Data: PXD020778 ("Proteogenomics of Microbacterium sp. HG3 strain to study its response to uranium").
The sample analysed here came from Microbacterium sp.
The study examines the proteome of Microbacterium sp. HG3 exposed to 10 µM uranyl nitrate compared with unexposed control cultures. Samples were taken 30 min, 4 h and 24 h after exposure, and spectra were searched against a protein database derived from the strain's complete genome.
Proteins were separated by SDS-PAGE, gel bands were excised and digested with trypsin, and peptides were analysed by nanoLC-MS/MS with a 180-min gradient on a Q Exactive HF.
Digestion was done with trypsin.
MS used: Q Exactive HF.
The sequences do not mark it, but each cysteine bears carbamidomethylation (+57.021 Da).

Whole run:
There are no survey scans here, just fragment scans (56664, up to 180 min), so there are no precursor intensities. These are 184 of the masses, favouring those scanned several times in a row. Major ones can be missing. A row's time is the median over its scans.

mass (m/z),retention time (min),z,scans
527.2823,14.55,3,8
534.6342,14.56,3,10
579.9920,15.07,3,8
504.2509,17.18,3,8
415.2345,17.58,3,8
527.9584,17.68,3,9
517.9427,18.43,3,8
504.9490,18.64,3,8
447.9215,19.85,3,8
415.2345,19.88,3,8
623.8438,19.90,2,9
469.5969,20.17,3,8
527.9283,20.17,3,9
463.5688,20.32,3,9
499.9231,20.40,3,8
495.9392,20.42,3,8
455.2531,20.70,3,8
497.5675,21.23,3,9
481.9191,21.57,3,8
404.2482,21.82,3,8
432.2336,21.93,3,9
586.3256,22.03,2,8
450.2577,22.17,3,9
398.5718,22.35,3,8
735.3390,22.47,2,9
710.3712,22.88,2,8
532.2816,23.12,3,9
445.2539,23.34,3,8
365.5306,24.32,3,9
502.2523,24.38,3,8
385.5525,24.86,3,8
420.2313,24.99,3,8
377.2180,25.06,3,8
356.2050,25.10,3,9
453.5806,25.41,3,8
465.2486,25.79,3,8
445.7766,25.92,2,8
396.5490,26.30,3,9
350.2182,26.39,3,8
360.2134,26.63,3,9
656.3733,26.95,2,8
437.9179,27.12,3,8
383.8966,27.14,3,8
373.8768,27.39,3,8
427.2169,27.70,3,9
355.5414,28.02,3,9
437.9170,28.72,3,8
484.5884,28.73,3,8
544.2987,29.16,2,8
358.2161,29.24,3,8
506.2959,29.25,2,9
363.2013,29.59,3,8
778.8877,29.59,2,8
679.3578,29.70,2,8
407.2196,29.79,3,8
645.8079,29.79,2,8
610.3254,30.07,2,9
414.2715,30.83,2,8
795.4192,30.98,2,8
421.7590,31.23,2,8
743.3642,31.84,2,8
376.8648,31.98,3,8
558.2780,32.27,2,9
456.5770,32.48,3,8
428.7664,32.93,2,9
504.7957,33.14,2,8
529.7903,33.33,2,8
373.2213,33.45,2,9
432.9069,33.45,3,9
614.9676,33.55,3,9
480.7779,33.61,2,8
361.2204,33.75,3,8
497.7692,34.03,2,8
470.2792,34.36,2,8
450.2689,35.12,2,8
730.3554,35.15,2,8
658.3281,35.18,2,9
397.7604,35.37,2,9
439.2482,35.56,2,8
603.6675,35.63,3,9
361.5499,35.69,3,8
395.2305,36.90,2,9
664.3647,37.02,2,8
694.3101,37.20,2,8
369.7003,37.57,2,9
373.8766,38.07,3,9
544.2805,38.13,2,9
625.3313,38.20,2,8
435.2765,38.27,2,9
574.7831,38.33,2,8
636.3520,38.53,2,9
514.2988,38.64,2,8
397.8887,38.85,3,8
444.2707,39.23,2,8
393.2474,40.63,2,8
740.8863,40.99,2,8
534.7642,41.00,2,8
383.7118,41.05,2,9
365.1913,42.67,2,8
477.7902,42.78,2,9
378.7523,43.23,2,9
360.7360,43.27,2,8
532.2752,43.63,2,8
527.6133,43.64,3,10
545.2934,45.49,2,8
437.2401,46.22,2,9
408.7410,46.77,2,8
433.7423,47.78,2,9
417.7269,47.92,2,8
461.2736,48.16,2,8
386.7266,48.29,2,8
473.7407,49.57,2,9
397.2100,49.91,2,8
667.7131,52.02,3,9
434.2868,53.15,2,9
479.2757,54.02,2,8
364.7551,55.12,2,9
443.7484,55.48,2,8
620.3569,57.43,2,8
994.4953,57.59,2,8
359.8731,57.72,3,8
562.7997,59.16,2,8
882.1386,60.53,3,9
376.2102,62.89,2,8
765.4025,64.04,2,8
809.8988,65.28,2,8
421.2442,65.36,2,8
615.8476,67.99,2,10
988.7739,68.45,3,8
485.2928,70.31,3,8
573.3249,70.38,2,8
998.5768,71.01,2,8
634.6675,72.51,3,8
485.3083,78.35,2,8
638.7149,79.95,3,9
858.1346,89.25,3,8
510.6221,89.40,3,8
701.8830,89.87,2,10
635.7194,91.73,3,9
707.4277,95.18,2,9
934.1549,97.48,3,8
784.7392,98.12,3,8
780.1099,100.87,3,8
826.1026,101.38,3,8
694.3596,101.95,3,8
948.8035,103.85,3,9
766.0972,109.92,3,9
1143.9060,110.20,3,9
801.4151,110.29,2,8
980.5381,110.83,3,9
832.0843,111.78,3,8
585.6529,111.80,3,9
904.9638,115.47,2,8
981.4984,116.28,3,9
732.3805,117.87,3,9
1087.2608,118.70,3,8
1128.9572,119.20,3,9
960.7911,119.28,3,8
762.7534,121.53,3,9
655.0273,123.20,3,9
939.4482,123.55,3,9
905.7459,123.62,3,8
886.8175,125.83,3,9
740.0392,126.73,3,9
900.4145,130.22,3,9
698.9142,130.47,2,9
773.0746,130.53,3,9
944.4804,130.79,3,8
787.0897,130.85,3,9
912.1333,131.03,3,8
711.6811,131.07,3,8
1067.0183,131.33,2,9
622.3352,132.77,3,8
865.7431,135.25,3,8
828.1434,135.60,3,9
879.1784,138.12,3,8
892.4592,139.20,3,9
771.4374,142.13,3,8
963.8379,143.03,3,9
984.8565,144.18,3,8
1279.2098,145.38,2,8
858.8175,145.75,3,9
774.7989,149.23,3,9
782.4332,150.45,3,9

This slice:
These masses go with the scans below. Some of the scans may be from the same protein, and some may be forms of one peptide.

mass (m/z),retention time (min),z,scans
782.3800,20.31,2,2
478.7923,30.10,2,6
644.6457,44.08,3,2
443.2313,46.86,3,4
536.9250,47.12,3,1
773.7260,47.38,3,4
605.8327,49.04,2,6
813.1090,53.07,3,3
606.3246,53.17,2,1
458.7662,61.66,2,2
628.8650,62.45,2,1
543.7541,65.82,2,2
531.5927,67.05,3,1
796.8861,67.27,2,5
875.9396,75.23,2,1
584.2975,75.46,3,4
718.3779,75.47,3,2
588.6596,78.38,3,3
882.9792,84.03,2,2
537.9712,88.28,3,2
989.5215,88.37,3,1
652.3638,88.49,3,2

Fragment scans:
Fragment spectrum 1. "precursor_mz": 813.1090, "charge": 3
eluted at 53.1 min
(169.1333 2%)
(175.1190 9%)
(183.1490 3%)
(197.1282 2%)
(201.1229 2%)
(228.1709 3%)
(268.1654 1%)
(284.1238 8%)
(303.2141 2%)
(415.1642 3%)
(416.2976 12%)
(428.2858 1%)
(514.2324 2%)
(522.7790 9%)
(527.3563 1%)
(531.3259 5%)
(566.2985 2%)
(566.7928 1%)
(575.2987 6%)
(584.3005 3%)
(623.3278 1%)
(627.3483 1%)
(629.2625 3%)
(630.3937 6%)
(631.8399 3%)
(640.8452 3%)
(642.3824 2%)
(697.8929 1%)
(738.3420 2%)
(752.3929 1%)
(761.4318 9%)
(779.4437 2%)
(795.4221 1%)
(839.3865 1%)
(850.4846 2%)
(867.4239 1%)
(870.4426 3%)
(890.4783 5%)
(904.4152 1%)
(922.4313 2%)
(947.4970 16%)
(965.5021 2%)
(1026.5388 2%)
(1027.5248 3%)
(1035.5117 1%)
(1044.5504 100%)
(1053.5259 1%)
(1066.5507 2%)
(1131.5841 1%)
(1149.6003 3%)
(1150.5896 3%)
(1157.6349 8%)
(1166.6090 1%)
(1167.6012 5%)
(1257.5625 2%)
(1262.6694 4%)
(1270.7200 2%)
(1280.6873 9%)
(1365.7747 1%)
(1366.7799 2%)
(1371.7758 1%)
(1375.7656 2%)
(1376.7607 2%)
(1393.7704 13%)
Assignment: KVTVVDHADTTLLPGEMVDLKR 99%
Source protein: DNA-directed RNA polymerase subunit beta' (rpoC, A0AAJ5VCT3, Microbacterium maritypicum)
Annotated peaks:
(169.1333 2%) ?
(175.1190 9%) y1
(183.1490 3%) ?
(197.1282 2%) ?
(201.1229 2%) int VT
(228.1709 3%) b2
(268.1654 1%) int LPG
(284.1238 8%) int PGE
(303.2141 2%) y2
(415.1642 3%) int PGEM
(416.2976 12%) y3
(428.2858 1%) b4
(514.2324 2%) int PGEMV
(522.7790 9%) y9++
(527.3563 1%) b5
(531.3259 5%) y4
(566.2985 2%) ?
(566.7928 1%) ?
(575.2987 6%) b11-H2O++
(584.3005 3%) b11++
(623.3278 1%) ?
(627.3483 1%) y11-NH3++
(629.2625 3%) int PGEMVD
(630.3937 6%) y5
(631.8399 3%) b12-H2O++
(640.8452 3%) b12++
(642.3824 2%) b6
(697.8929 1%) ?
(738.3420 2%) ?
(752.3929 1%) ?
(761.4318 9%) y6
(779.4437 2%) b7
(795.4221 1%) ?
(839.3865 1%) ?
(850.4846 2%) b8
(867.4239 1%) ?
(870.4426 3%) ?
(890.4783 5%) y7
(904.4152 1%) ?
(922.4313 2%) ?
(947.4970 16%) y8
(965.5021 2%) b9
(1026.5388 2%) y9-H2O
(1027.5248 3%) y9-NH3
(1035.5117 1%) ?
(1044.5504 100%) y9
(1053.5259 1%) ?
(1066.5507 2%) b10
(1131.5841 1%) ?
(1149.6003 3%) b11-H2O
(1150.5896 3%) ?
(1157.6349 8%) y10
(1166.6090 1%) ?
(1167.6012 5%) b11
(1257.5625 2%) ?
(1262.6694 4%) b12-H2O
(1270.7200 2%) y11
(1280.6873 9%) b12
(1365.7747 1%) a13
(1366.7799 2%) a13 M+1
(1371.7758 1%) y12
(1375.7656 2%) b13-H2O
(1376.7607 2%) b13-H2O M+1
(1393.7704 13%) b13

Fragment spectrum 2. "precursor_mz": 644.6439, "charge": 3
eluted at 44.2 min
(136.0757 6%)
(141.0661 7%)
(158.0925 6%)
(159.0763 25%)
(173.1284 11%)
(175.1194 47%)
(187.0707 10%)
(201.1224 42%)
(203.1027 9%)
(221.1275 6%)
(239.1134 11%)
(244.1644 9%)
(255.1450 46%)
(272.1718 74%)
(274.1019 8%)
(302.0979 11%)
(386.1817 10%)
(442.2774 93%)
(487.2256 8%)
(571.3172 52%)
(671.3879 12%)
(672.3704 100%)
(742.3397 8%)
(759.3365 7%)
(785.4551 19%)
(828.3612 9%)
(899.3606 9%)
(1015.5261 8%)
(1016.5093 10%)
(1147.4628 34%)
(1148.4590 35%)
Assignment: TFHTGGSASADDITQ(+0.98)GLPR 99%
Source protein: DNA-directed RNA polymerase subunit beta' (rpoC, A0AAJ5VCT3, Microbacterium maritypicum)
Annotated peaks:
(136.0757 6%) ?
(141.0661 7%) int TG-H2O
(158.0925 6%) y1-NH3
(159.0763 25%) int TG
(173.1284 11%) ?
(175.1194 47%) y1
(187.0707 10%) int AD
(201.1224 42%) ?
(203.1027 9%) ?
(221.1275 6%) a2
(239.1134 11%) int HT
(244.1644 9%) ?
(255.1450 46%) y2-NH3
(272.1718 74%) y2
(274.1019 8%) int SAD
(302.0979 11%) int ADD
(386.1817 10%) b3
(442.2774 93%) y4
(487.2256 8%) b4
(571.3172 52%) y5
(671.3879 12%) ?
(672.3704 100%) y6
(742.3397 8%) ?
(759.3365 7%) b8
(785.4551 19%) y7
(828.3612 9%) b9-H2O
(899.3606 9%) ?
(1015.5261 8%) ?
(1016.5093 10%) ?
(1147.4628 34%) b12
(1148.4590 35%) b12 M+1

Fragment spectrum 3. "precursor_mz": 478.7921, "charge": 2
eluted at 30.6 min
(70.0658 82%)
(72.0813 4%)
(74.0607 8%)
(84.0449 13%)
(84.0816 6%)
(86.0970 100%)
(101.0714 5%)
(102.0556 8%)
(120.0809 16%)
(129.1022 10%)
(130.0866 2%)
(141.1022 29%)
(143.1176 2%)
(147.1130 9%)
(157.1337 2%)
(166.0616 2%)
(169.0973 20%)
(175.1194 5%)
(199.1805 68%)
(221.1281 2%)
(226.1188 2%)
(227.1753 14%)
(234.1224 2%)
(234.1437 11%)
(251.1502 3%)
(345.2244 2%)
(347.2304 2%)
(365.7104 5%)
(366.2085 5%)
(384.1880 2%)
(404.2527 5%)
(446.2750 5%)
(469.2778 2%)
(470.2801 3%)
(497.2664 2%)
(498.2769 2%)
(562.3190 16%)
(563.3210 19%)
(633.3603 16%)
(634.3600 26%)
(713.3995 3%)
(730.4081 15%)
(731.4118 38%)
Assignment: LIPAGTGLSK 99%
Source protein: DNA-directed RNA polymerase subunit beta' (rpoC, A0AAJ5VCT3, Microbacterium maritypicum)
Annotated peaks:
(70.0658 82%) immonium P
(72.0813 4%) ?
(74.0607 8%) immonium T
(84.0449 13%) ?
(84.0816 6%) immonium K-NH3
(86.0970 100%) immonium L/I
(101.0714 5%) ?
(102.0556 8%) ?
(120.0809 16%) ?
(129.1022 10%) y1-H2O
(130.0866 2%) y1-NH3
(141.1022 29%) int PA-CO
(143.1176 2%) ?
(147.1130 9%) y1
(157.1337 2%) ?
(166.0616 2%) ?
(169.0973 20%) int PA
(175.1194 5%) ?
(199.1805 68%) a2
(221.1281 2%) ?
(226.1188 2%) int PAG
(227.1753 14%) b2
(234.1224 2%) ?
(234.1437 11%) y2
(251.1502 3%) ?
(345.2244 2%) ?
(347.2304 2%) y3
(365.7104 5%) y8++
(366.2085 5%) ?
(384.1880 2%) int PAGTG
(404.2527 5%) y4
(446.2750 5%) ?
(469.2778 2%) ?
(470.2801 3%) p-NH3++
(497.2664 2%) ?
(498.2769 2%) ?
(562.3190 16%) y6
(563.3210 19%) ?
(633.3603 16%) y7
(634.3600 26%) ?
(713.3995 3%) ?
(730.4081 15%) y8
(731.4118 38%) ?

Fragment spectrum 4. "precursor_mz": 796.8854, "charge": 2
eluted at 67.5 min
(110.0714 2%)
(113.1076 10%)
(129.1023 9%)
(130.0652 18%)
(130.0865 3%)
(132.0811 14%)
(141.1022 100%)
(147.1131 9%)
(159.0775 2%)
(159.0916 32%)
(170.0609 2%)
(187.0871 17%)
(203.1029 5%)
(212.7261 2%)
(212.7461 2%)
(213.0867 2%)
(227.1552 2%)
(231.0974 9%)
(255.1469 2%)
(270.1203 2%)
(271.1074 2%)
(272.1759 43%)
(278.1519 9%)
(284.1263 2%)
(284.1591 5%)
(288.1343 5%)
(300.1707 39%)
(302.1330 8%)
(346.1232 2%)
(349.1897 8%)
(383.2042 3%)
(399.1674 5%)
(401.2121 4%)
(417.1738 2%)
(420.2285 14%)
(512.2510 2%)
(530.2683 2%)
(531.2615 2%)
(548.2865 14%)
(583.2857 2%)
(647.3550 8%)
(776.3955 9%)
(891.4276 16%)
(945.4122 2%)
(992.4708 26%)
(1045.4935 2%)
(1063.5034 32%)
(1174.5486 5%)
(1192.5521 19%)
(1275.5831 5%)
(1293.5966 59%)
Assignment: IWTEATDEVQAAMK 99%
Source protein: DNA-directed RNA polymerase subunit beta' (rpoC, A0AAJ5VCT3, Microbacterium maritypicum)
Annotated peaks:
(110.0714 2%) ?
(113.1076 10%) ?
(129.1023 9%) y1-H2O
(130.0652 18%) ?
(130.0865 3%) y1-NH3
(132.0811 14%) ?
(141.1022 100%) ?
(147.1131 9%) y1
(159.0775 2%) ?
(159.0916 32%) immonium W
(170.0609 2%) ?
(187.0871 17%) ?
(203.1029 5%) int TE-CO
(212.7261 2%) ?
(212.7461 2%) ?
(213.0867 2%) int TE-H2O
(227.1552 2%) ?
(231.0974 9%) int TE
(255.1469 2%) ?
(270.1203 2%) ?
(271.1074 2%) ?
(272.1759 43%) a2
(278.1519 9%) y2
(284.1263 2%) int TEA-H2O
(284.1591 5%) ?
(288.1343 5%) int WT
(300.1707 39%) b2
(302.1330 8%) int TEA
(346.1232 2%) int TDE
(349.1897 8%) y3
(383.2042 3%) b3-H2O
(399.1674 5%) int WTE-H2O
(401.2121 4%) b3
(417.1738 2%) int WTE
(420.2285 14%) y4
(512.2510 2%) b4-H2O
(530.2683 2%) b4
(531.2615 2%) y5-NH3
(548.2865 14%) y5
(583.2857 2%) b5-H2O
(647.3550 8%) y6
(776.3955 9%) y7
(891.4276 16%) y8
(945.4122 2%) ?
(992.4708 26%) y9
(1045.4935 2%) b9
(1063.5034 32%) y10
(1174.5486 5%) y11-H2O
(1192.5521 19%) y11
(1275.5831 5%) y12-H2O
(1293.5966 59%) y12

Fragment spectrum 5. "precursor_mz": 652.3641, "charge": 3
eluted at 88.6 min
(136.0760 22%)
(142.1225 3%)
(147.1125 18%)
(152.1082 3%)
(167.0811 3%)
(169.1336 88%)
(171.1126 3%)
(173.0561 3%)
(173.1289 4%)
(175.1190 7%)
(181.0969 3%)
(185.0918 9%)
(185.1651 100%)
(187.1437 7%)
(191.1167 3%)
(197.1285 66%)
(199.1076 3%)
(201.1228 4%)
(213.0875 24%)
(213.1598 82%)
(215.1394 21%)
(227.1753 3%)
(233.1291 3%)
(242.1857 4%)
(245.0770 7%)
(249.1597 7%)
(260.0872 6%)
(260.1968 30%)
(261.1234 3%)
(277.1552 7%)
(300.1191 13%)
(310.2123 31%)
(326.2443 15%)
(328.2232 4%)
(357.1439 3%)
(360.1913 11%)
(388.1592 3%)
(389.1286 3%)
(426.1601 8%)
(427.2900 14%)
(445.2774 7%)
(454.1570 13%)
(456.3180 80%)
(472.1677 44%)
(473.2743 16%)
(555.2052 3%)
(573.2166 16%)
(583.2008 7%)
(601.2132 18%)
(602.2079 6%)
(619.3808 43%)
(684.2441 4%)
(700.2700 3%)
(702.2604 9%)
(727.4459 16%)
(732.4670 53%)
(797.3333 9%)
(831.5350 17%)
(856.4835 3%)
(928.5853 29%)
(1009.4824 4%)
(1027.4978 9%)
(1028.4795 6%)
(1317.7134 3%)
Assignment: VILTPDSGDEPVIYPVLK 99%
Source protein: DNA-directed RNA polymerase subunit beta' (rpoC, A0AAJ5VCT3, Microbacterium maritypicum)
Annotated peaks:
(136.0760 22%) immonium Y
(142.1225 3%) ?
(147.1125 18%) y1
(152.1082 3%) ?
(167.0811 3%) ?
(169.1336 88%) int PV-CO
(171.1126 3%) int TP-CO
(173.0561 3%) int GD
(173.1289 4%) ?
(175.1190 7%) ?
(181.0969 3%) int TP-H2O
(185.0918 9%) int PD-CO
(185.1651 100%) a2
(187.1437 7%) int LT-CO
(191.1167 3%) ?
(197.1285 66%) int PV
(199.1076 3%) int TP
(201.1228 4%) ?
(213.0875 24%) int PD
(213.1598 82%) b2
(215.1394 21%) int LT
(227.1753 3%) int IL
(233.1291 3%) int YP-CO
(242.1857 4%) y2-H2O
(245.0770 7%) int DE
(249.1597 7%) int IY-CO
(260.0872 6%) int DSG
(260.1968 30%) y2
(261.1234 3%) int YP
(277.1552 7%) int IY
(300.1191 13%) int PDS
(310.2123 31%) int PVI
(326.2443 15%) b3
(328.2232 4%) int ILT
(357.1439 3%) ?
(360.1913 11%) int YPV
(388.1592 3%) ?
(389.1286 3%) int SGDE
(426.1601 8%) ?
(427.2900 14%) b4
(445.2774 7%) ?
(454.1570 13%) ?
(456.3180 80%) y4
(472.1677 44%) int PDSGD
(473.2743 16%) int PVIY
(555.2052 3%) ?
(573.2166 16%) ?
(583.2008 7%) ?
(601.2132 18%) int PDSGDE
(602.2079 6%) ?
(619.3808 43%) y5
(684.2441 4%) ?
(700.2700 3%) ?
(702.2604 9%) ?
(727.4459 16%) ?
(732.4670 53%) y6
(797.3333 9%) ?
(831.5350 17%) y7
(856.4835 3%) ?
(928.5853 29%) y8
(1009.4824 4%) b10-H2O
(1027.4978 9%) b10
(1028.4795 6%) ?
(1317.7134 3%) ?

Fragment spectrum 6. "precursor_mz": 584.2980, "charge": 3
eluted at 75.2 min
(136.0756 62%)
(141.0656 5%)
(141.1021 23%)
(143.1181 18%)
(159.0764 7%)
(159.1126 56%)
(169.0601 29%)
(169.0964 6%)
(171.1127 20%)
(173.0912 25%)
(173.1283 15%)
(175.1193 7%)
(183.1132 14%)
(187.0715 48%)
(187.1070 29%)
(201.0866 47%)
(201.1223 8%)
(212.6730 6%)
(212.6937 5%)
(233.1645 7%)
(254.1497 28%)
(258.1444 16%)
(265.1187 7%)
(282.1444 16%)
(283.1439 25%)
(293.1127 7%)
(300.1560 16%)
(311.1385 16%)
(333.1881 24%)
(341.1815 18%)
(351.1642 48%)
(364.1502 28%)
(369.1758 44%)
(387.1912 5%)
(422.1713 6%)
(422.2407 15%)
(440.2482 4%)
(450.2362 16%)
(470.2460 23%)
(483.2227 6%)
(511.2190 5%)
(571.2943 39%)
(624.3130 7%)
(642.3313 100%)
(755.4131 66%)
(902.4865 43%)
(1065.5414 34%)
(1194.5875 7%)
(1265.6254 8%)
Assignment: EGLSVAEYFIATHGTR 99%
Source protein: DNA-directed RNA polymerase subunit beta' (rpoC, A0AAJ5VCT3, Microbacterium maritypicum)
Annotated peaks:
(136.0756 62%) immonium Y
(141.0656 5%) ?
(141.1021 23%) ?
(143.1181 18%) int GL-CO
(159.0764 7%) a2
(159.1126 56%) int SV-CO
(169.0601 29%) b2-H2O
(169.0964 6%) int SV-H2O
(171.1127 20%) int GL
(173.0912 25%) int AT
(173.1283 15%) int LS-CO
(175.1193 7%) y1
(183.1132 14%) int LS-H2O
(187.0715 48%) b2
(187.1070 29%) int SV
(201.0866 47%) int AE
(201.1223 8%) int LS
(212.6730 6%) ?
(212.6937 5%) ?
(233.1645 7%) ?
(254.1497 28%) ?
(258.1444 16%) int GLS
(265.1187 7%) int EY-CO
(282.1444 16%) b3-H2O
(283.1439 25%) int YF-CO
(293.1127 7%) int EY
(300.1560 16%) b3
(311.1385 16%) int YF
(333.1881 24%) y3
(341.1815 18%) ?
(351.1642 48%) ?
(364.1502 28%) int AEY
(369.1758 44%) b4-H2O
(387.1912 5%) b4
(422.1713 6%) ?
(422.2407 15%) ?
(440.2482 4%) ?
(450.2362 16%) ?
(470.2460 23%) y4
(483.2227 6%) ?
(511.2190 5%) int AEYF
(571.2943 39%) y5
(624.3130 7%) ?
(642.3313 100%) y6
(755.4131 66%) y7
(902.4865 43%) y8
(1065.5414 34%) y9
(1194.5875 7%) y10
(1265.6254 8%) y11

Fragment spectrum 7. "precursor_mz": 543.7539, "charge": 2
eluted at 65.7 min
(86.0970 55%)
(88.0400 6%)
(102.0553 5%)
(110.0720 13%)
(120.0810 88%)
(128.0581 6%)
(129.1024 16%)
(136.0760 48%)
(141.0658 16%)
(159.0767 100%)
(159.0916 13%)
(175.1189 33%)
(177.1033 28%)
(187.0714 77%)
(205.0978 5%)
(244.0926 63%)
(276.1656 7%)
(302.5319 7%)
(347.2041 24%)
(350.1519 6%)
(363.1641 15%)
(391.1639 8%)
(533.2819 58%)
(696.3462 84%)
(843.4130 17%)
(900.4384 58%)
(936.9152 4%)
Assignment: DAGFYWATR 99%
Source protein: DNA-directed RNA polymerase subunit beta' (rpoC, A0AAJ5VCT3, Microbacterium maritypicum)
Annotated peaks:
(86.0970 55%) ?
(88.0400 6%) a1
(102.0553 5%) ?
(110.0720 13%) ?
(120.0810 88%) immonium F
(128.0581 6%) ?
(129.1024 16%) ?
(136.0760 48%) immonium Y
(141.0658 16%) ?
(159.0767 100%) a2
(159.0916 13%) immonium W
(175.1189 33%) y1
(177.1033 28%) int GF-CO
(187.0714 77%) b2
(205.0978 5%) int GF
(244.0926 63%) b3
(276.1656 7%) y2
(302.5319 7%) ?
(347.2041 24%) y3
(350.1519 6%) int YW
(363.1641 15%) a4
(391.1639 8%) b4
(533.2819 58%) y4
(696.3462 84%) y5
(843.4130 17%) y6
(900.4384 58%) y7
(936.9152 4%) ?

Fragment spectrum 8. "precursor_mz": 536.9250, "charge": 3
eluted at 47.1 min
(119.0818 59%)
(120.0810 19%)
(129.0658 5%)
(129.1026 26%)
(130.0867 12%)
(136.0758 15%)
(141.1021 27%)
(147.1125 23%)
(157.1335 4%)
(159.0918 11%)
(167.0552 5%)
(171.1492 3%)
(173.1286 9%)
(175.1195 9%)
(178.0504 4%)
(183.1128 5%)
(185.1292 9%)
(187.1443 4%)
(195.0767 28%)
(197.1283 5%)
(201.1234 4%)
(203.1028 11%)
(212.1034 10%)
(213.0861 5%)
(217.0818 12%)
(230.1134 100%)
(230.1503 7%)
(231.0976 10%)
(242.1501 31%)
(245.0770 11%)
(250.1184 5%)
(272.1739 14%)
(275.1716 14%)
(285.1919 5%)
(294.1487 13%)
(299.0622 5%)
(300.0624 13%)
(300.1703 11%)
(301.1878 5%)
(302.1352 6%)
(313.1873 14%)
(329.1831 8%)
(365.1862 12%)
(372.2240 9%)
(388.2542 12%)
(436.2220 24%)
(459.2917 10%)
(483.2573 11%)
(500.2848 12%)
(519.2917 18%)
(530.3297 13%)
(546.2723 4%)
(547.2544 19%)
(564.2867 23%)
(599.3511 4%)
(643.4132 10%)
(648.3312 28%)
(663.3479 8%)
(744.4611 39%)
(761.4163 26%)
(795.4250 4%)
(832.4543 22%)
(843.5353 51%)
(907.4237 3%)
Against scan 4, the neutral mass is about 16.00 Da heavier. Shared peaks include that scan's b2 and y1. Moved by the same mass: scan 4's y2 to 294.1487, y3 to 365.1862, y4 to 436.2220, y5 to 564.2867, y6 to 663.3479.
Assignment: IWTEATDEVQAAM(+15.99)K 99%
Source protein: DNA-directed RNA polymerase subunit beta' (rpoC, A0AAJ5VCT3, Microbacterium maritypicum)
Annotated peaks:
(119.0818 59%) ?
(120.0810 19%) ?
(129.0658 5%) ?
(129.1026 26%) y1-H2O
(130.0867 12%) y1-NH3
(136.0758 15%) ?
(141.1021 27%) ?
(147.1125 23%) y1
(157.1335 4%) ?
(159.0918 11%) immonium W
(167.0552 5%) ?
(171.1492 3%) ?
(173.1286 9%) ?
(175.1195 9%) ?
(178.0504 4%) ?
(183.1128 5%) ?
(185.1292 9%) ?
(187.1443 4%) ?
(195.0767 28%) ?
(197.1283 5%) ?
(201.1234 4%) ?
(203.1028 11%) ?
(212.1034 10%) ?
(213.0861 5%) ?
(217.0818 12%) ?
(230.1134 100%) ?
(230.1503 7%) y2-CH4SO
(231.0976 10%) ?
(242.1501 31%) ?
(245.0770 11%) ?
(250.1184 5%) ?
(272.1739 14%) a2
(275.1716 14%) ?
(285.1919 5%) ?
(294.1487 13%) y2
(299.0622 5%) ?
(300.0624 13%) ?
(300.1703 11%) b2
(301.1878 5%) y3-CH4SO
(302.1352 6%) ?
(313.1873 14%) ?
(329.1831 8%) ?
(365.1862 12%) y3
(372.2240 9%) y4-CH4SO
(388.2542 12%) ?
(436.2220 24%) y4
(459.2917 10%) ?
(483.2573 11%) ?
(500.2848 12%) y5-CH4SO
(519.2917 18%) ?
(530.3297 13%) ?
(546.2723 4%) ?
(547.2544 19%) y5-NH3
(564.2867 23%) y5
(599.3511 4%) y6-CH4SO
(643.4132 10%) ?
(648.3312 28%) ?
(663.3479 8%) y6
(744.4611 39%) ?
(761.4163 26%) ?
(795.4250 4%) ?
(832.4543 22%) ?
(843.5353 51%) ?
(907.4237 3%) y8
Further peaks fit a co-eluting peptide: TQVTLAALGAK (2+), giving 230.1134 is b2, 275.1716 is y3, 329.1831 is b3, 388.2542 is y4, 459.2917 is y5, 530.3297 is y6, 643.4132 is y7, 744.4611 is y8, 843.5353 is y9

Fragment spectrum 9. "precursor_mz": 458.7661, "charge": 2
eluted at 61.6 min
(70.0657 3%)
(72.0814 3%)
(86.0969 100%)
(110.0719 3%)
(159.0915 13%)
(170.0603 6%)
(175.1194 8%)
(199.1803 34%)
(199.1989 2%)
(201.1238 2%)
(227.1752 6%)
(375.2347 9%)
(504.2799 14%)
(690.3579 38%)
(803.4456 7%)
Assignment: ILWESIR 99%
Annotated peaks:
(70.0657 3%) ?
(72.0814 3%) ?
(86.0969 100%) immonium L/I
(110.0719 3%) ?
(159.0915 13%) immonium W
(170.0603 6%) ?
(175.1194 8%) y1
(199.1803 34%) a2
(199.1989 2%) ?
(201.1238 2%) int SI
(227.1752 6%) b2
(375.2347 9%) y3
(504.2799 14%) y4
(690.3579 38%) y5
(803.4456 7%) y6

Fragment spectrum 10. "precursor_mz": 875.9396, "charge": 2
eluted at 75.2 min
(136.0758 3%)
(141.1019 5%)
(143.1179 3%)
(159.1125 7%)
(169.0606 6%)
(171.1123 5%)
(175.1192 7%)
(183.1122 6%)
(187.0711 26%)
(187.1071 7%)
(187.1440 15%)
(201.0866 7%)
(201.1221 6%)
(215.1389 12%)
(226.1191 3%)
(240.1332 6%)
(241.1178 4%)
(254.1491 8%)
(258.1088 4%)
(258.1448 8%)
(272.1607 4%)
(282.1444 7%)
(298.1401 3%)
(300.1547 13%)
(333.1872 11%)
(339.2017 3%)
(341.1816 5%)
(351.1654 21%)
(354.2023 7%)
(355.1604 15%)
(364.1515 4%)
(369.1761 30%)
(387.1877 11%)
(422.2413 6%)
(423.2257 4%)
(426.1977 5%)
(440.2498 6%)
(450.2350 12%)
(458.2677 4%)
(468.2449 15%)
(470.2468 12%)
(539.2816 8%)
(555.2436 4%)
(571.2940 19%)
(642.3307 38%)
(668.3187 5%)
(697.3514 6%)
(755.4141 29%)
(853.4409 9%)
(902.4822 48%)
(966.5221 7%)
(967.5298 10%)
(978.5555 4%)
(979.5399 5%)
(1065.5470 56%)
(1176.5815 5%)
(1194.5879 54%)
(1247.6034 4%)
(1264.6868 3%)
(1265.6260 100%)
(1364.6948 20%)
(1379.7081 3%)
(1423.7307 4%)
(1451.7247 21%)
The same neutral mass as scan 6, at another charge and at about the same time. Shared peaks include scan 6's y4, y5, y6, y7, y8, y9, y10 and y11.
Assignment: EGLSVAEYFIATHGTR 99%
Source protein: DNA-directed RNA polymerase subunit beta' (rpoC, A0AAJ5VCT3, Microbacterium maritypicum)
Annotated peaks:
(136.0758 3%) immonium Y
(141.1019 5%) ?
(143.1179 3%) int GL-CO
(159.1125 7%) int SV-CO
(169.0606 6%) b2-H2O
(171.1123 5%) int GL
(175.1192 7%) y1
(183.1122 6%) int LS-H2O
(187.0711 26%) b2
(187.1071 7%) int SV
(187.1440 15%) ?
(201.0866 7%) int AE
(201.1221 6%) int LS
(215.1389 12%) ?
(226.1191 3%) ?
(240.1332 6%) int GLS-H2O
(241.1178 4%) ?
(254.1491 8%) ?
(258.1088 4%) ?
(258.1448 8%) int GLS
(272.1607 4%) a3
(282.1444 7%) b3-H2O
(298.1401 3%) ?
(300.1547 13%) b3
(333.1872 11%) y3
(339.2017 3%) ?
(341.1816 5%) ?
(351.1654 21%) ?
(354.2023 7%) ?
(355.1604 15%) ?
(364.1515 4%) int AEY
(369.1761 30%) b4-H2O
(387.1877 11%) b4
(422.2413 6%) ?
(423.2257 4%) ?
(426.1977 5%) ?
(440.2498 6%) ?
(450.2350 12%) ?
(458.2677 4%) ?
(468.2449 15%) b5-H2O
(470.2468 12%) y4
(539.2816 8%) b6-H2O
(555.2436 4%) ?
(571.2940 19%) y5
(642.3307 38%) y6
(668.3187 5%) b7-H2O
(697.3514 6%) ?
(755.4141 29%) y7
(853.4409 9%) ?
(902.4822 48%) y8
(966.5221 7%) ?
(967.5298 10%) ?
(978.5555 4%) ?
(979.5399 5%) ?
(1065.5470 56%) y9
(1176.5815 5%) y10-H2O
(1194.5879 54%) y10
(1247.6034 4%) ?
(1264.6868 3%) ?
(1265.6260 100%) y11
(1364.6948 20%) y12
(1379.7081 3%) ?
(1423.7307 4%) ?
(1451.7247 21%) y13

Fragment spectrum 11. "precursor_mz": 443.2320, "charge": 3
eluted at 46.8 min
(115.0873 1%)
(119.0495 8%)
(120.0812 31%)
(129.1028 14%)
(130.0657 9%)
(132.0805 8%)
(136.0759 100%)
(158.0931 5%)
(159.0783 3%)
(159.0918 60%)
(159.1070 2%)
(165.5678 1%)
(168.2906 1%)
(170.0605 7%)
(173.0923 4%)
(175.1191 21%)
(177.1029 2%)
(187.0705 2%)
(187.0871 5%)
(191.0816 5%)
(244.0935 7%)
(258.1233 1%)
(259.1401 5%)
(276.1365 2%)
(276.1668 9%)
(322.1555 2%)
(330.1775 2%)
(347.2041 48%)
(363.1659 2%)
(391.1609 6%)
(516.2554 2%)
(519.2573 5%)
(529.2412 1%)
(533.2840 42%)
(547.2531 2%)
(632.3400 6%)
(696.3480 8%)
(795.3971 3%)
Compared with scan 7, the neutral mass is about 241.18 Da heavier. Recurring here: scan 7's y1, y2, y3, y4 and y5. Shifted by that mass: that scan's b4 to 632.3400 (b6 here).
Assignment: IKDAGFYWATR 98%
Source protein: DNA-directed RNA polymerase subunit beta' (rpoC, A0AAJ5VCT3, Microbacterium maritypicum)
Annotated peaks:
(115.0873 1%) ?
(119.0495 8%) ?
(120.0812 31%) immonium F
(129.1028 14%) ?
(130.0657 9%) ?
(132.0805 8%) ?
(136.0759 100%) immonium Y
(158.0931 5%) y1-NH3
(159.0783 3%) int DA-CO
(159.0918 60%) immonium W
(159.1070 2%) ?
(165.5678 1%) ?
(168.2906 1%) ?
(170.0605 7%) ?
(173.0923 4%) int AT
(175.1191 21%) y1
(177.1029 2%) ?
(187.0705 2%) int DA
(187.0871 5%) ?
(191.0816 5%) ?
(244.0935 7%) int DAG
(258.1233 1%) int WA
(259.1401 5%) y2-NH3
(276.1365 2%) int AGF
(276.1668 9%) y2
(322.1555 2%) ?
(330.1775 2%) y3-NH3
(347.2041 48%) y3
(363.1659 2%) ?
(391.1609 6%) int DAGF
(516.2554 2%) y4-NH3
(519.2573 5%) ?
(529.2412 1%) ?
(533.2840 42%) y4
(547.2531 2%) ?
(632.3400 6%) b6
(696.3480 8%) y5
(795.3971 3%) b7

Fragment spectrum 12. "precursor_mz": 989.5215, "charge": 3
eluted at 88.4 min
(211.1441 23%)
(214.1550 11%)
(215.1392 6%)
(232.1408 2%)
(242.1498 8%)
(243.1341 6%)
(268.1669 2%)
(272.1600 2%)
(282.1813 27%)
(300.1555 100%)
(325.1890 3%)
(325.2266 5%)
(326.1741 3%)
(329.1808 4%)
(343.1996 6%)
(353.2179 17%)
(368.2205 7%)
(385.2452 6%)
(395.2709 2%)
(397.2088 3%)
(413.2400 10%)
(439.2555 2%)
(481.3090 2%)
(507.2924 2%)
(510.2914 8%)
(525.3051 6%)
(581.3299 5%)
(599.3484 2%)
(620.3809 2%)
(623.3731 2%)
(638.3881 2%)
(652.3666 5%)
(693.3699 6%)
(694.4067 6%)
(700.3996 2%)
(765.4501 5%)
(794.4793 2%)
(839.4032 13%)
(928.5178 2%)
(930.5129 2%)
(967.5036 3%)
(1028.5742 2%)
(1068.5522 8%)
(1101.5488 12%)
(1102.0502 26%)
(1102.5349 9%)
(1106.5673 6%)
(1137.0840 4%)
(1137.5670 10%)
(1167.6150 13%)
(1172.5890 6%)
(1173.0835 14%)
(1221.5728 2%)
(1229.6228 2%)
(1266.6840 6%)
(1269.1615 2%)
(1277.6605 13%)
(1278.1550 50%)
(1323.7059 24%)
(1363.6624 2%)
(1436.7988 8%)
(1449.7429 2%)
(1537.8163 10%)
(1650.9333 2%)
Assignment: GLELPIAAPNSQGELVRDANVENSVFAR 90%
Source protein: DNA-directed RNA polymerase subunit beta' (rpoC, A0AAJ5VCT3, Microbacterium maritypicum)
Annotated peaks:
(211.1441 23%) ?
(214.1550 11%) ?
(215.1392 6%) ?
(232.1408 2%) ?
(242.1498 8%) ?
(243.1341 6%) ?
(268.1669 2%) ?
(272.1600 2%) a3
(282.1813 27%) int PIA
(300.1555 100%) b3
(325.1890 3%) ?
(325.2266 5%) ?
(326.1741 3%) ?
(329.1808 4%) ?
(343.1996 6%) ?
(353.2179 17%) int PIAA
(368.2205 7%) ?
(385.2452 6%) a4
(395.2709 2%) ?
(397.2088 3%) ?
(413.2400 10%) b4
(439.2555 2%) ?
(481.3090 2%) ?
(507.2924 2%) ?
(510.2914 8%) b5
(525.3051 6%) ?
(581.3299 5%) ?
(599.3484 2%) ?
(620.3809 2%) ?
(623.3731 2%) b6
(638.3881 2%) ?
(652.3666 5%) ?
(693.3699 6%) y6
(694.4067 6%) b7
(700.3996 2%) ?
(765.4501 5%) b8
(794.4793 2%) ?
(839.4032 13%) ?
(928.5178 2%) ?
(930.5129 2%) ?
(967.5036 3%) ?
(1028.5742 2%) ?
(1068.5522 8%) ?
(1101.5488 12%) y20++
(1102.0502 26%) y20++ M+1
(1102.5349 9%) ?
(1106.5673 6%) y10
(1137.0840 4%) y21++
(1137.5670 10%) ?
(1167.6150 13%) ?
(1172.5890 6%) y22++
(1173.0835 14%) y22++ M+1
(1221.5728 2%) y11
(1229.6228 2%) b24-NH3++
(1266.6840 6%) ?
(1269.1615 2%) y24-NH3++
(1277.6605 13%) y24++
(1278.1550 50%) ?
(1323.7059 24%) ?
(1363.6624 2%) ?
(1436.7988 8%) ?
(1449.7429 2%) ?
(1537.8163 10%) ?
(1650.9333 2%) ?
Further peaks fit a co-eluting peptide: SIGALTIGVVTKPFSFEGR (2+), giving 232.1408 is y2, 329.1808 is b4, 839.4032 is y7, 967.5036 is y8, 1068.5522 is y9, 1167.6150 is y10, 1266.6840 is y11, 1323.7059 is y12, 1436.7988 is y13

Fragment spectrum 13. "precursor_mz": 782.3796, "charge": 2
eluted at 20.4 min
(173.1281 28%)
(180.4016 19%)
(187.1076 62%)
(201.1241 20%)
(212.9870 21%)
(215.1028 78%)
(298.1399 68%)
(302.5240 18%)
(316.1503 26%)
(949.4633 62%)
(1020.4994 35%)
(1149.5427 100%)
Assignment: DVTVEATEEAKSER 90%
Source protein: DNA-directed RNA polymerase subunit beta' (rpoC, A0AAJ5VCT3, Microbacterium maritypicum)
Annotated peaks:
(173.1281 28%) int VT-CO
(180.4016 19%) ?
(187.1076 62%) a2
(201.1241 20%) int VT
(212.9870 21%) ?
(215.1028 78%) b2
(298.1399 68%) b3-H2O
(302.5240 18%) ?
(316.1503 26%) b3
(949.4633 62%) y8
(1020.4994 35%) y9
(1149.5427 100%) y10

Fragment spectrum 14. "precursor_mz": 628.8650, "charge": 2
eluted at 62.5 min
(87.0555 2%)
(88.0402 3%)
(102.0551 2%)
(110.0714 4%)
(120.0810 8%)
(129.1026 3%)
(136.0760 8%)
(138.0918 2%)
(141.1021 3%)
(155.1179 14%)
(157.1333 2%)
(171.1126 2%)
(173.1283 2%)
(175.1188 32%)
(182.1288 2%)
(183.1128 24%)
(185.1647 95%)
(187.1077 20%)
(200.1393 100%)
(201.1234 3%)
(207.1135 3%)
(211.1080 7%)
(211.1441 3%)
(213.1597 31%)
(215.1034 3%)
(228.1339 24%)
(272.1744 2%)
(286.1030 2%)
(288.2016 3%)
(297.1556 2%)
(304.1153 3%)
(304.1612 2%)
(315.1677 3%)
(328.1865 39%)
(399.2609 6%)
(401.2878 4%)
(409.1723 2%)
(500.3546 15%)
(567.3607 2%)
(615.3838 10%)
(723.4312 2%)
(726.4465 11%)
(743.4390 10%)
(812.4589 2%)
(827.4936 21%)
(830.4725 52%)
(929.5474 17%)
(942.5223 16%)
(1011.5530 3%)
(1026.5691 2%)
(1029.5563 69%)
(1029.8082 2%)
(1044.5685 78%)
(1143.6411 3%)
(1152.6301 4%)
Assignment: LVDVSQDVIIR 99%
Source protein: DNA-directed RNA polymerase subunit beta' (rpoC, A0AAJ5VCT3, Microbacterium maritypicum)
Annotated peaks:
(87.0555 2%) ?
(88.0402 3%) immonium D
(102.0551 2%) ?
(110.0714 4%) ?
(120.0810 8%) ?
(129.1026 3%) ?
(136.0760 8%) ?
(138.0918 2%) ?
(141.1021 3%) ?
(155.1179 14%) ?
(157.1333 2%) ?
(171.1126 2%) ?
(173.1283 2%) ?
(175.1188 32%) y1
(182.1288 2%) ?
(183.1128 24%) ?
(185.1647 95%) a2
(187.1077 20%) int VS
(200.1393 100%) ?
(201.1234 3%) ?
(207.1135 3%) ?
(211.1080 7%) ?
(211.1441 3%) ?
(213.1597 31%) b2
(215.1034 3%) int VD
(228.1339 24%) ?
(272.1744 2%) ?
(286.1030 2%) ?
(288.2016 3%) y2
(297.1556 2%) ?
(304.1153 3%) ?
(304.1612 2%) ?
(315.1677 3%) ?
(328.1865 39%) b3
(399.2609 6%) ?
(401.2878 4%) y3
(409.1723 2%) ?
(500.3546 15%) y4
(567.3607 2%) ?
(615.3838 10%) y5
(723.4312 2%) ?
(726.4465 11%) ?
(743.4390 10%) y6
(812.4589 2%) y7-H2O
(827.4936 21%) ?
(830.4725 52%) y7
(929.5474 17%) y8
(942.5223 16%) ?
(1011.5530 3%) ?
(1026.5691 2%) y9-H2O
(1029.5563 69%) ?
(1029.8082 2%) ?
(1044.5685 78%) y9
(1143.6411 3%) y10
(1152.6301 4%) ?
Further peaks fit a co-eluting peptide: NLSDTVPLIER (2+), giving 228.1339 is b2, 304.1612 is y2, 315.1677 is b3, 726.4465 is y6, 827.4936 is y7, 942.5223 is y8, 1029.5563 is y9

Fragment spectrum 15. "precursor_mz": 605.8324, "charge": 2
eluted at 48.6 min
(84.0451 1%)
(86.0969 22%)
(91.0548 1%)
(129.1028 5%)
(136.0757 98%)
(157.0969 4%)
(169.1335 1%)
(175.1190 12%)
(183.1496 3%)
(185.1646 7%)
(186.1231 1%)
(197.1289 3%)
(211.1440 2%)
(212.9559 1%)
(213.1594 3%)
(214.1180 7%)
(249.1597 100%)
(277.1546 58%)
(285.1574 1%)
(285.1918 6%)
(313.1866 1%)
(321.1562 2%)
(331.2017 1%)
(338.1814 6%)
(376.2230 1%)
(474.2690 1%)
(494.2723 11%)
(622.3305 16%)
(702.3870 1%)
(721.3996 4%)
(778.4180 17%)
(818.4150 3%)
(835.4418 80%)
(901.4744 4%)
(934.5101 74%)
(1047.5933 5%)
Assignment: YLVGGVQGVYR 99%
Source protein: DNA-directed RNA polymerase subunit beta' (rpoC, A0AAJ5VCT3, Microbacterium maritypicum)
Annotated peaks:
(84.0451 1%) immonium Q-NH3
(86.0969 22%) immonium L/I
(91.0548 1%) ?
(129.1028 5%) int VG-CO
(136.0757 98%) immonium Y
(157.0969 4%) int VG
(169.1335 1%) ?
(175.1190 12%) y1
(183.1496 3%) ?
(185.1646 7%) int LV-CO
(186.1231 1%) ?
(197.1289 3%) ?
(211.1440 2%) ?
(212.9559 1%) ?
(213.1594 3%) int LV
(214.1180 7%) int VGG
(249.1597 100%) a2
(277.1546 58%) b2
(285.1574 1%) int GVQ
(285.1918 6%) ?
(313.1866 1%) int VGGV
(321.1562 2%) y2-NH3
(331.2017 1%) ?
(338.1814 6%) y2
(376.2230 1%) b3
(474.2690 1%) ?
(494.2723 11%) y4
(622.3305 16%) y5
(702.3870 1%) ?
(721.3996 4%) y6
(778.4180 17%) y7
(818.4150 3%) y8-NH3
(835.4418 80%) y8
(901.4744 4%) ?
(934.5101 74%) y9
(1047.5933 5%) y10

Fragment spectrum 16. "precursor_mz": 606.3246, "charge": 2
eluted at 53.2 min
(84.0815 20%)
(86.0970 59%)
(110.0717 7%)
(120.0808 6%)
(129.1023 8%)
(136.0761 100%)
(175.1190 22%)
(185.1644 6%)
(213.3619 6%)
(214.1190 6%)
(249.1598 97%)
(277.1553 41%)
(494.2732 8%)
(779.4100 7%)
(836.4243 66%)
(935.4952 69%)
Against scan 15, the neutral mass is about 0.98 Da heavier. The peaks in common include scan 15's b2, y1 and y4. Moved by the same mass: scan 15's y7 to 779.4100, y8 to 836.4243, y9 to 935.4952.
Assignment: YLVGGVQ(+0.98)GVYR 95%
Source protein: DNA-directed RNA polymerase subunit beta' (rpoC, A0AAJ5VCT3, Microbacterium maritypicum)
Annotated peaks:
(84.0815 20%) ?
(86.0970 59%) immonium L/I
(110.0717 7%) ?
(120.0808 6%) ?
(129.1023 8%) ?
(136.0761 100%) immonium Y
(175.1190 22%) y1
(185.1644 6%) ?
(213.3619 6%) ?
(214.1190 6%) int VGG
(249.1598 97%) a2
(277.1553 41%) b2
(494.2732 8%) y4
(779.4100 7%) y7
(836.4243 66%) y8
(935.4952 69%) y9

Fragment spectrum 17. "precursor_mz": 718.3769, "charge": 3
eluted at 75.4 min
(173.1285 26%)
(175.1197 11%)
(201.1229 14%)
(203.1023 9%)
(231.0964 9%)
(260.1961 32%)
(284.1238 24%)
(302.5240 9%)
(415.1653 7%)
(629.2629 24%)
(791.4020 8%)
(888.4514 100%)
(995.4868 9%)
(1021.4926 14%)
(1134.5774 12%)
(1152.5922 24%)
Assignment: VTVVDHADTTLLPGEMVDLK 90%
Source protein: DNA-directed RNA polymerase subunit beta' (rpoC, A0AAJ5VCT3, Microbacterium maritypicum)
Annotated peaks:
(173.1285 26%) a2
(175.1197 11%) ?
(201.1229 14%) b2
(203.1023 9%) int TT
(231.0964 9%) ?
(260.1961 32%) y2
(284.1238 24%) int PGE
(302.5240 9%) ?
(415.1653 7%) int PGEM
(629.2629 24%) int PGEMVD
(791.4020 8%) y7
(888.4514 100%) y8
(995.4868 9%) ?
(1021.4926 14%) b10-H2O
(1134.5774 12%) b11-H2O
(1152.5922 24%) b11

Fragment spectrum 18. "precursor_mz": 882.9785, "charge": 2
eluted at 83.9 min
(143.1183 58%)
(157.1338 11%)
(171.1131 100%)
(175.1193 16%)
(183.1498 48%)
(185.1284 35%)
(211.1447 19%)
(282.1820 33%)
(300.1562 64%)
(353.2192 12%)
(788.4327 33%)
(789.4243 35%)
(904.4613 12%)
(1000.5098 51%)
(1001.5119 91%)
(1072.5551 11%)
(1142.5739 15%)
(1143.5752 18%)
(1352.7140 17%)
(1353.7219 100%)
Assignment: GLELPIAAPN(+0.98)SQGELVR 75%; else GLELPIAAPNSQ(+0.98)GELVR 10%; else something else 15%
Positional isomers that this scan does not fully resolve.
Source protein: DNA-directed RNA polymerase subunit beta' (rpoC, A0AAJ5VCT3, Microbacterium maritypicum)
Annotated peaks, assuming the first:
(143.1183 58%) a2
(157.1338 11%) int IA-CO
(171.1131 100%) b2
(175.1193 16%) y1
(183.1498 48%) int LP-CO
(185.1284 35%) int IA
(211.1447 19%) int LP
(282.1820 33%) int PIA
(300.1562 64%) b3
(353.2192 12%) int PIAA
(788.4327 33%) y7
(789.4243 35%) ?
(904.4613 12%) ?
(1000.5098 51%) y9
(1001.5119 91%) ?
(1072.5551 11%) ?
(1142.5739 15%) y11
(1143.5752 18%) y11 M+1
(1352.7140 17%) y13
(1353.7219 100%) ?

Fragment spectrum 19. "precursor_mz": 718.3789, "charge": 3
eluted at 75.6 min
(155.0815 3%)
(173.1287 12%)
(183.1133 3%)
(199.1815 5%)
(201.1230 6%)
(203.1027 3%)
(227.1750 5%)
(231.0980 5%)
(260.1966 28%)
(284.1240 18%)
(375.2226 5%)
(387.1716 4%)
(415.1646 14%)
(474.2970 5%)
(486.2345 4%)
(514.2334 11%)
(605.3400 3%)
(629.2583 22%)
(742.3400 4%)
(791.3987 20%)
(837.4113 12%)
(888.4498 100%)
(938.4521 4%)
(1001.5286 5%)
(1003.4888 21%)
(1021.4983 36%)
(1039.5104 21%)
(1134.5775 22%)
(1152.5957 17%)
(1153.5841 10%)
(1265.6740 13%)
Same precursor as scan 17 and at about the same time. Shared peaks include that scan's b2, b11, y2, y7 and y8.
Assignment: VTVVDHADTTLLPGEMVDLK 99%
Source protein: DNA-directed RNA polymerase subunit beta' (rpoC, A0AAJ5VCT3, Microbacterium maritypicum)
Annotated peaks:
(155.0815 3%) int PG
(173.1287 12%) a2
(183.1133 3%) b2-H2O
(199.1815 5%) int LL-CO
(201.1230 6%) b2
(203.1027 3%) int TT
(227.1750 5%) int LL
(231.0980 5%) ?
(260.1966 28%) y2
(284.1240 18%) int PGE
(375.2226 5%) y3
(387.1716 4%) ?
(415.1646 14%) int PGEM
(474.2970 5%) y4
(486.2345 4%) ?
(514.2334 11%) int PGEMV
(605.3400 3%) y5
(629.2583 22%) int PGEMVD
(742.3400 4%) ?
(791.3987 20%) y7
(837.4113 12%) b8
(888.4498 100%) y8
(938.4521 4%) b9
(1001.5286 5%) y9
(1003.4888 21%) ?
(1021.4983 36%) b10-H2O
(1039.5104 21%) b10
(1134.5775 22%) b11-H2O
(1152.5957 17%) b11
(1153.5841 10%) ?
(1265.6740 13%) b12

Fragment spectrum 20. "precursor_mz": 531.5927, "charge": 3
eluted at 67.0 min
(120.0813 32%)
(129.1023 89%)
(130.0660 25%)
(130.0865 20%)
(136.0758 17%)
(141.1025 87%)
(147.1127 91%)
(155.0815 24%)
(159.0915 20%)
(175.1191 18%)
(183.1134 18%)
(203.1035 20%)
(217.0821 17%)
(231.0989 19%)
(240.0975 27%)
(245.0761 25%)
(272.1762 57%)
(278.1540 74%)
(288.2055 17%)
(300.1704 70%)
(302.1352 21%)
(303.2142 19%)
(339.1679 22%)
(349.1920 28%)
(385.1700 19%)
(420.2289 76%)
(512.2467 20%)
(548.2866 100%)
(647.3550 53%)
Same neutral mass as scan 4, in a different charge state and at about the same time. Shared peaks include that scan's b2, y1, y2, y3, y4, y5 and y6.
Assignment: IWTEATDEVQAAMK 99%
Source protein: DNA-directed RNA polymerase subunit beta' (rpoC, A0AAJ5VCT3, Microbacterium maritypicum)
Annotated peaks:
(120.0813 32%) ?
(129.1023 89%) y1-H2O
(130.0660 25%) ?
(130.0865 20%) y1-NH3
(136.0758 17%) ?
(141.1025 87%) ?
(147.1127 91%) y1
(155.0815 24%) ?
(159.0915 20%) immonium W
(175.1191 18%) ?
(183.1134 18%) ?
(203.1035 20%) int TE-CO
(217.0821 17%) int TD
(231.0989 19%) int TE
(240.0975 27%) ?
(245.0761 25%) int DE
(272.1762 57%) a2
(278.1540 74%) y2
(288.2055 17%) ?
(300.1704 70%) b2
(302.1352 21%) int TEA
(303.2142 19%) ?
(339.1679 22%) ?
(349.1920 28%) y3
(385.1700 19%) ?
(420.2289 76%) y4
(512.2467 20%) b4-H2O
(548.2866 100%) y5
(647.3550 53%) y6

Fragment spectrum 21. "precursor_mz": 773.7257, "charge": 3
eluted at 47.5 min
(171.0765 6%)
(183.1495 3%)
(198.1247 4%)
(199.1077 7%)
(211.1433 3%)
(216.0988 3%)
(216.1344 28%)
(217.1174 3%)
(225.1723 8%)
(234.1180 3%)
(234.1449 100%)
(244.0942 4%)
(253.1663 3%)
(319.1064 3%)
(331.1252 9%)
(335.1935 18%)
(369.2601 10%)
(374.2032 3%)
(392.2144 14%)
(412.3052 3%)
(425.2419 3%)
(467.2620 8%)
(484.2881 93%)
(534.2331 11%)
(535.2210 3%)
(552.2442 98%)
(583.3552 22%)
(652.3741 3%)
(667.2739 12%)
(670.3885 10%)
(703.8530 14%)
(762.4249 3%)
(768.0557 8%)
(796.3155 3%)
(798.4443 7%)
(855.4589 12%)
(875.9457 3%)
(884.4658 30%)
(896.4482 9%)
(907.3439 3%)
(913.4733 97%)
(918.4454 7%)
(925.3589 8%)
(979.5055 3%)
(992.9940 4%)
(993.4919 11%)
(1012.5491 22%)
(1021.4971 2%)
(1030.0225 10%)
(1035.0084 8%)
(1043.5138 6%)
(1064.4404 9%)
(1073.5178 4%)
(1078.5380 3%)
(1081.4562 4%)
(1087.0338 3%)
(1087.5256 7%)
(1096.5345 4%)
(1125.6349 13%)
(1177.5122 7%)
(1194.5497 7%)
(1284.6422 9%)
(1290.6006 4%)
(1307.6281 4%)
Assignment: RLVDVSQDVIIREEDCGTSK 99%
Source protein: DNA-directed RNA polymerase subunit beta' (rpoC, A0AAJ5VCT3, Microbacterium maritypicum)
Annotated peaks:
(171.0765 6%) ?
(183.1495 3%) ?
(198.1247 4%) ?
(199.1077 7%) ?
(211.1433 3%) ?
(216.0988 3%) int SQ
(216.1344 28%) y2-H2O
(217.1174 3%) y2-NH3
(225.1723 8%) ?
(234.1180 3%) ?
(234.1449 100%) y2
(244.0942 4%) int QD
(253.1663 3%) b2-NH3
(319.1064 3%) int CGT
(331.1252 9%) int SQD
(335.1935 18%) y3
(369.2601 10%) b3
(374.2032 3%) y4-H2O
(392.2144 14%) y4
(412.3052 3%) ?
(425.2419 3%) ?
(467.2620 8%) b4-NH3
(484.2881 93%) b4
(534.2331 11%) y5-H2O
(535.2210 3%) y5-NH3
(552.2442 98%) y5
(583.3552 22%) b5
(652.3741 3%) b6-H2O
(667.2739 12%) y6
(670.3885 10%) b6
(703.8530 14%) y12++
(762.4249 3%) b13++
(768.0557 8%) p-NH3+++
(796.3155 3%) y7
(798.4443 7%) b7
(855.4589 12%) ?
(875.9457 3%) b15-NH3++
(884.4658 30%) b15++
(896.4482 9%) b8-NH3
(907.3439 3%) y8-H2O
(913.4733 97%) b8
(918.4454 7%) y16++
(925.3589 8%) y8
(979.5055 3%) ?
(992.9940 4%) b17++
(993.4919 11%) ?
(1012.5491 22%) b9
(1021.4971 2%) ?
(1030.0225 10%) ?
(1035.0084 8%) b18-NH3++
(1043.5138 6%) b18++
(1064.4404 9%) y9-NH3
(1073.5178 4%) y19-NH3++
(1078.5380 3%) ?
(1081.4562 4%) y9
(1087.0338 3%) b19++
(1087.5256 7%) ?
(1096.5345 4%) ?
(1125.6349 13%) b10
(1177.5122 7%) y10-NH3
(1194.5497 7%) y10
(1284.6422 9%) ?
(1290.6006 4%) y11-NH3
(1307.6281 4%) y11

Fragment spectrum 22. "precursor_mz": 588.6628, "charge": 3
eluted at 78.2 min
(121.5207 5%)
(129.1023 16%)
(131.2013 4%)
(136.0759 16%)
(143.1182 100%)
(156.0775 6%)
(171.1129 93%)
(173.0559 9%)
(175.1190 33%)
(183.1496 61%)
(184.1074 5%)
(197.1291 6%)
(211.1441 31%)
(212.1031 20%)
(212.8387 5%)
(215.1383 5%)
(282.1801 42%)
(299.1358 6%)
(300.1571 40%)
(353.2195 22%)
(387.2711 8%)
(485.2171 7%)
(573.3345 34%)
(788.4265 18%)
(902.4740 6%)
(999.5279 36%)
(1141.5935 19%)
Assignment: GLELPIAAPNSQGELVR 99%
Source protein: DNA-directed RNA polymerase subunit beta' (rpoC, A0AAJ5VCT3, Microbacterium maritypicum)
Annotated peaks:
(121.5207 5%) ?
(129.1023 16%) ?
(131.2013 4%) ?
(136.0759 16%) ?
(143.1182 100%) a2
(156.0775 6%) ?
(171.1129 93%) b2
(173.0559 9%) ?
(175.1190 33%) y1
(183.1496 61%) int LP-CO
(184.1074 5%) int PN-CO
(197.1291 6%) ?
(211.1441 31%) int LP
(212.1031 20%) int PN
(212.8387 5%) ?
(215.1383 5%) ?
(282.1801 42%) int PIA
(299.1358 6%) int PNS
(300.1571 40%) b3
(353.2195 22%) int PIAA
(387.2711 8%) y3
(485.2171 7%) ?
(573.3345 34%) y5
(788.4265 18%) y7
(902.4740 6%) y8
(999.5279 36%) y9
(1141.5935 19%) y11

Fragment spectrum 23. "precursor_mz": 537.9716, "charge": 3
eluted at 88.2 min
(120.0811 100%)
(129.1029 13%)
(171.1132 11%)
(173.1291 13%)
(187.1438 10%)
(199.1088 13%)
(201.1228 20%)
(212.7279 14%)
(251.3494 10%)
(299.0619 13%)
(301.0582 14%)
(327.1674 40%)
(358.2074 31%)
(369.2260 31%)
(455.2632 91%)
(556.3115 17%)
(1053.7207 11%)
Assignment: SGVTVALSDILTPPNK 60%; else something else 40%
Source protein: DNA-directed RNA polymerase subunit beta' (rpoC, A0AAJ5VCT3, Microbacterium maritypicum), if the peptide is right
Annotated peaks:
(120.0811 100%) ?
(129.1029 13%) y1-H2O
(171.1132 11%) ?
(173.1291 13%) ?
(187.1438 10%) ?
(199.1088 13%) ?
(201.1228 20%) ?
(212.7279 14%) ?
(251.3494 10%) ?
(299.0619 13%) ?
(301.0582 14%) ?
(327.1674 40%) b4-H2O
(358.2074 31%) y3
(369.2260 31%) ?
(455.2632 91%) y4
(556.3115 17%) y5
(1053.7207 11%) ?

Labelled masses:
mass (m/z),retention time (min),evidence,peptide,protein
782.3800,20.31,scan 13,DVTVEATEEAKSER,rpoC
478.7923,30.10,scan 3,LIPAGTGLSK,rpoC
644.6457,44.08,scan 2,TFHTGGSASADDITQ(+0.98)GLPR,rpoC
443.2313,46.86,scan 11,IKDAGFYWATR,rpoC
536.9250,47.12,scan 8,IWTEATDEVQAAM(+15.99)K,rpoC
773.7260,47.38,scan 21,RLVDVSQDVIIREEDCGTSK,rpoC
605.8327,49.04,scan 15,YLVGGVQGVYR,rpoC
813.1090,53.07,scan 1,KVTVVDHADTTLLPGEMVDLKR,rpoC
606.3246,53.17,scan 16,YLVGGVQ(+0.98)GVYR,rpoC
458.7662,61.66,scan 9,ILWESIR,-
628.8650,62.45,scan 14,LVDVSQDVIIR,rpoC
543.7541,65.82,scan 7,DAGFYWATR,rpoC
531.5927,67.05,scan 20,IWTEATDEVQAAMK,rpoC
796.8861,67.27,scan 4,IWTEATDEVQAAMK,rpoC
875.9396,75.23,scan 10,EGLSVAEYFIATHGTR,rpoC
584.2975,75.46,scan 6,EGLSVAEYFIATHGTR,rpoC
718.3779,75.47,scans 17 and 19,VTVVDHADTTLLPGEMVDLK,rpoC
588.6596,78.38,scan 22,GLELPIAAPNSQGELVR,rpoC
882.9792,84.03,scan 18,GLELPIAAPN(+0.98)SQGELVR (site uncertain),rpoC
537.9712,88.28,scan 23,SGVTVALSDILTPPNK (uncertain),"rpoC, if the peptide is right"
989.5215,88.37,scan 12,GLELPIAAPNSQGELVRDANVENSVFAR,rpoC
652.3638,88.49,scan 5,VILTPDSGDEPVIYPVLK,rpoC

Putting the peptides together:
- Scans 1, 2, 3, 4, 5, 6, 7, 8, 10, 11, 12, 13, 14, 15, 16, 17, 18, 19, 20, 21 and 22: 15 peptides of DNA-directed RNA polymerase subunit beta' (rpoC, A0AAJ5VCT3, Microbacterium maritypicum). These scans cover residues 699-709, 760-773, 825-840, 859-906, 997-1015, 1049-1066, 1106-1116, 1137-1158, 1230-1239 and 1242-1255 of its 1291 residues. Scan 23 may belong here too.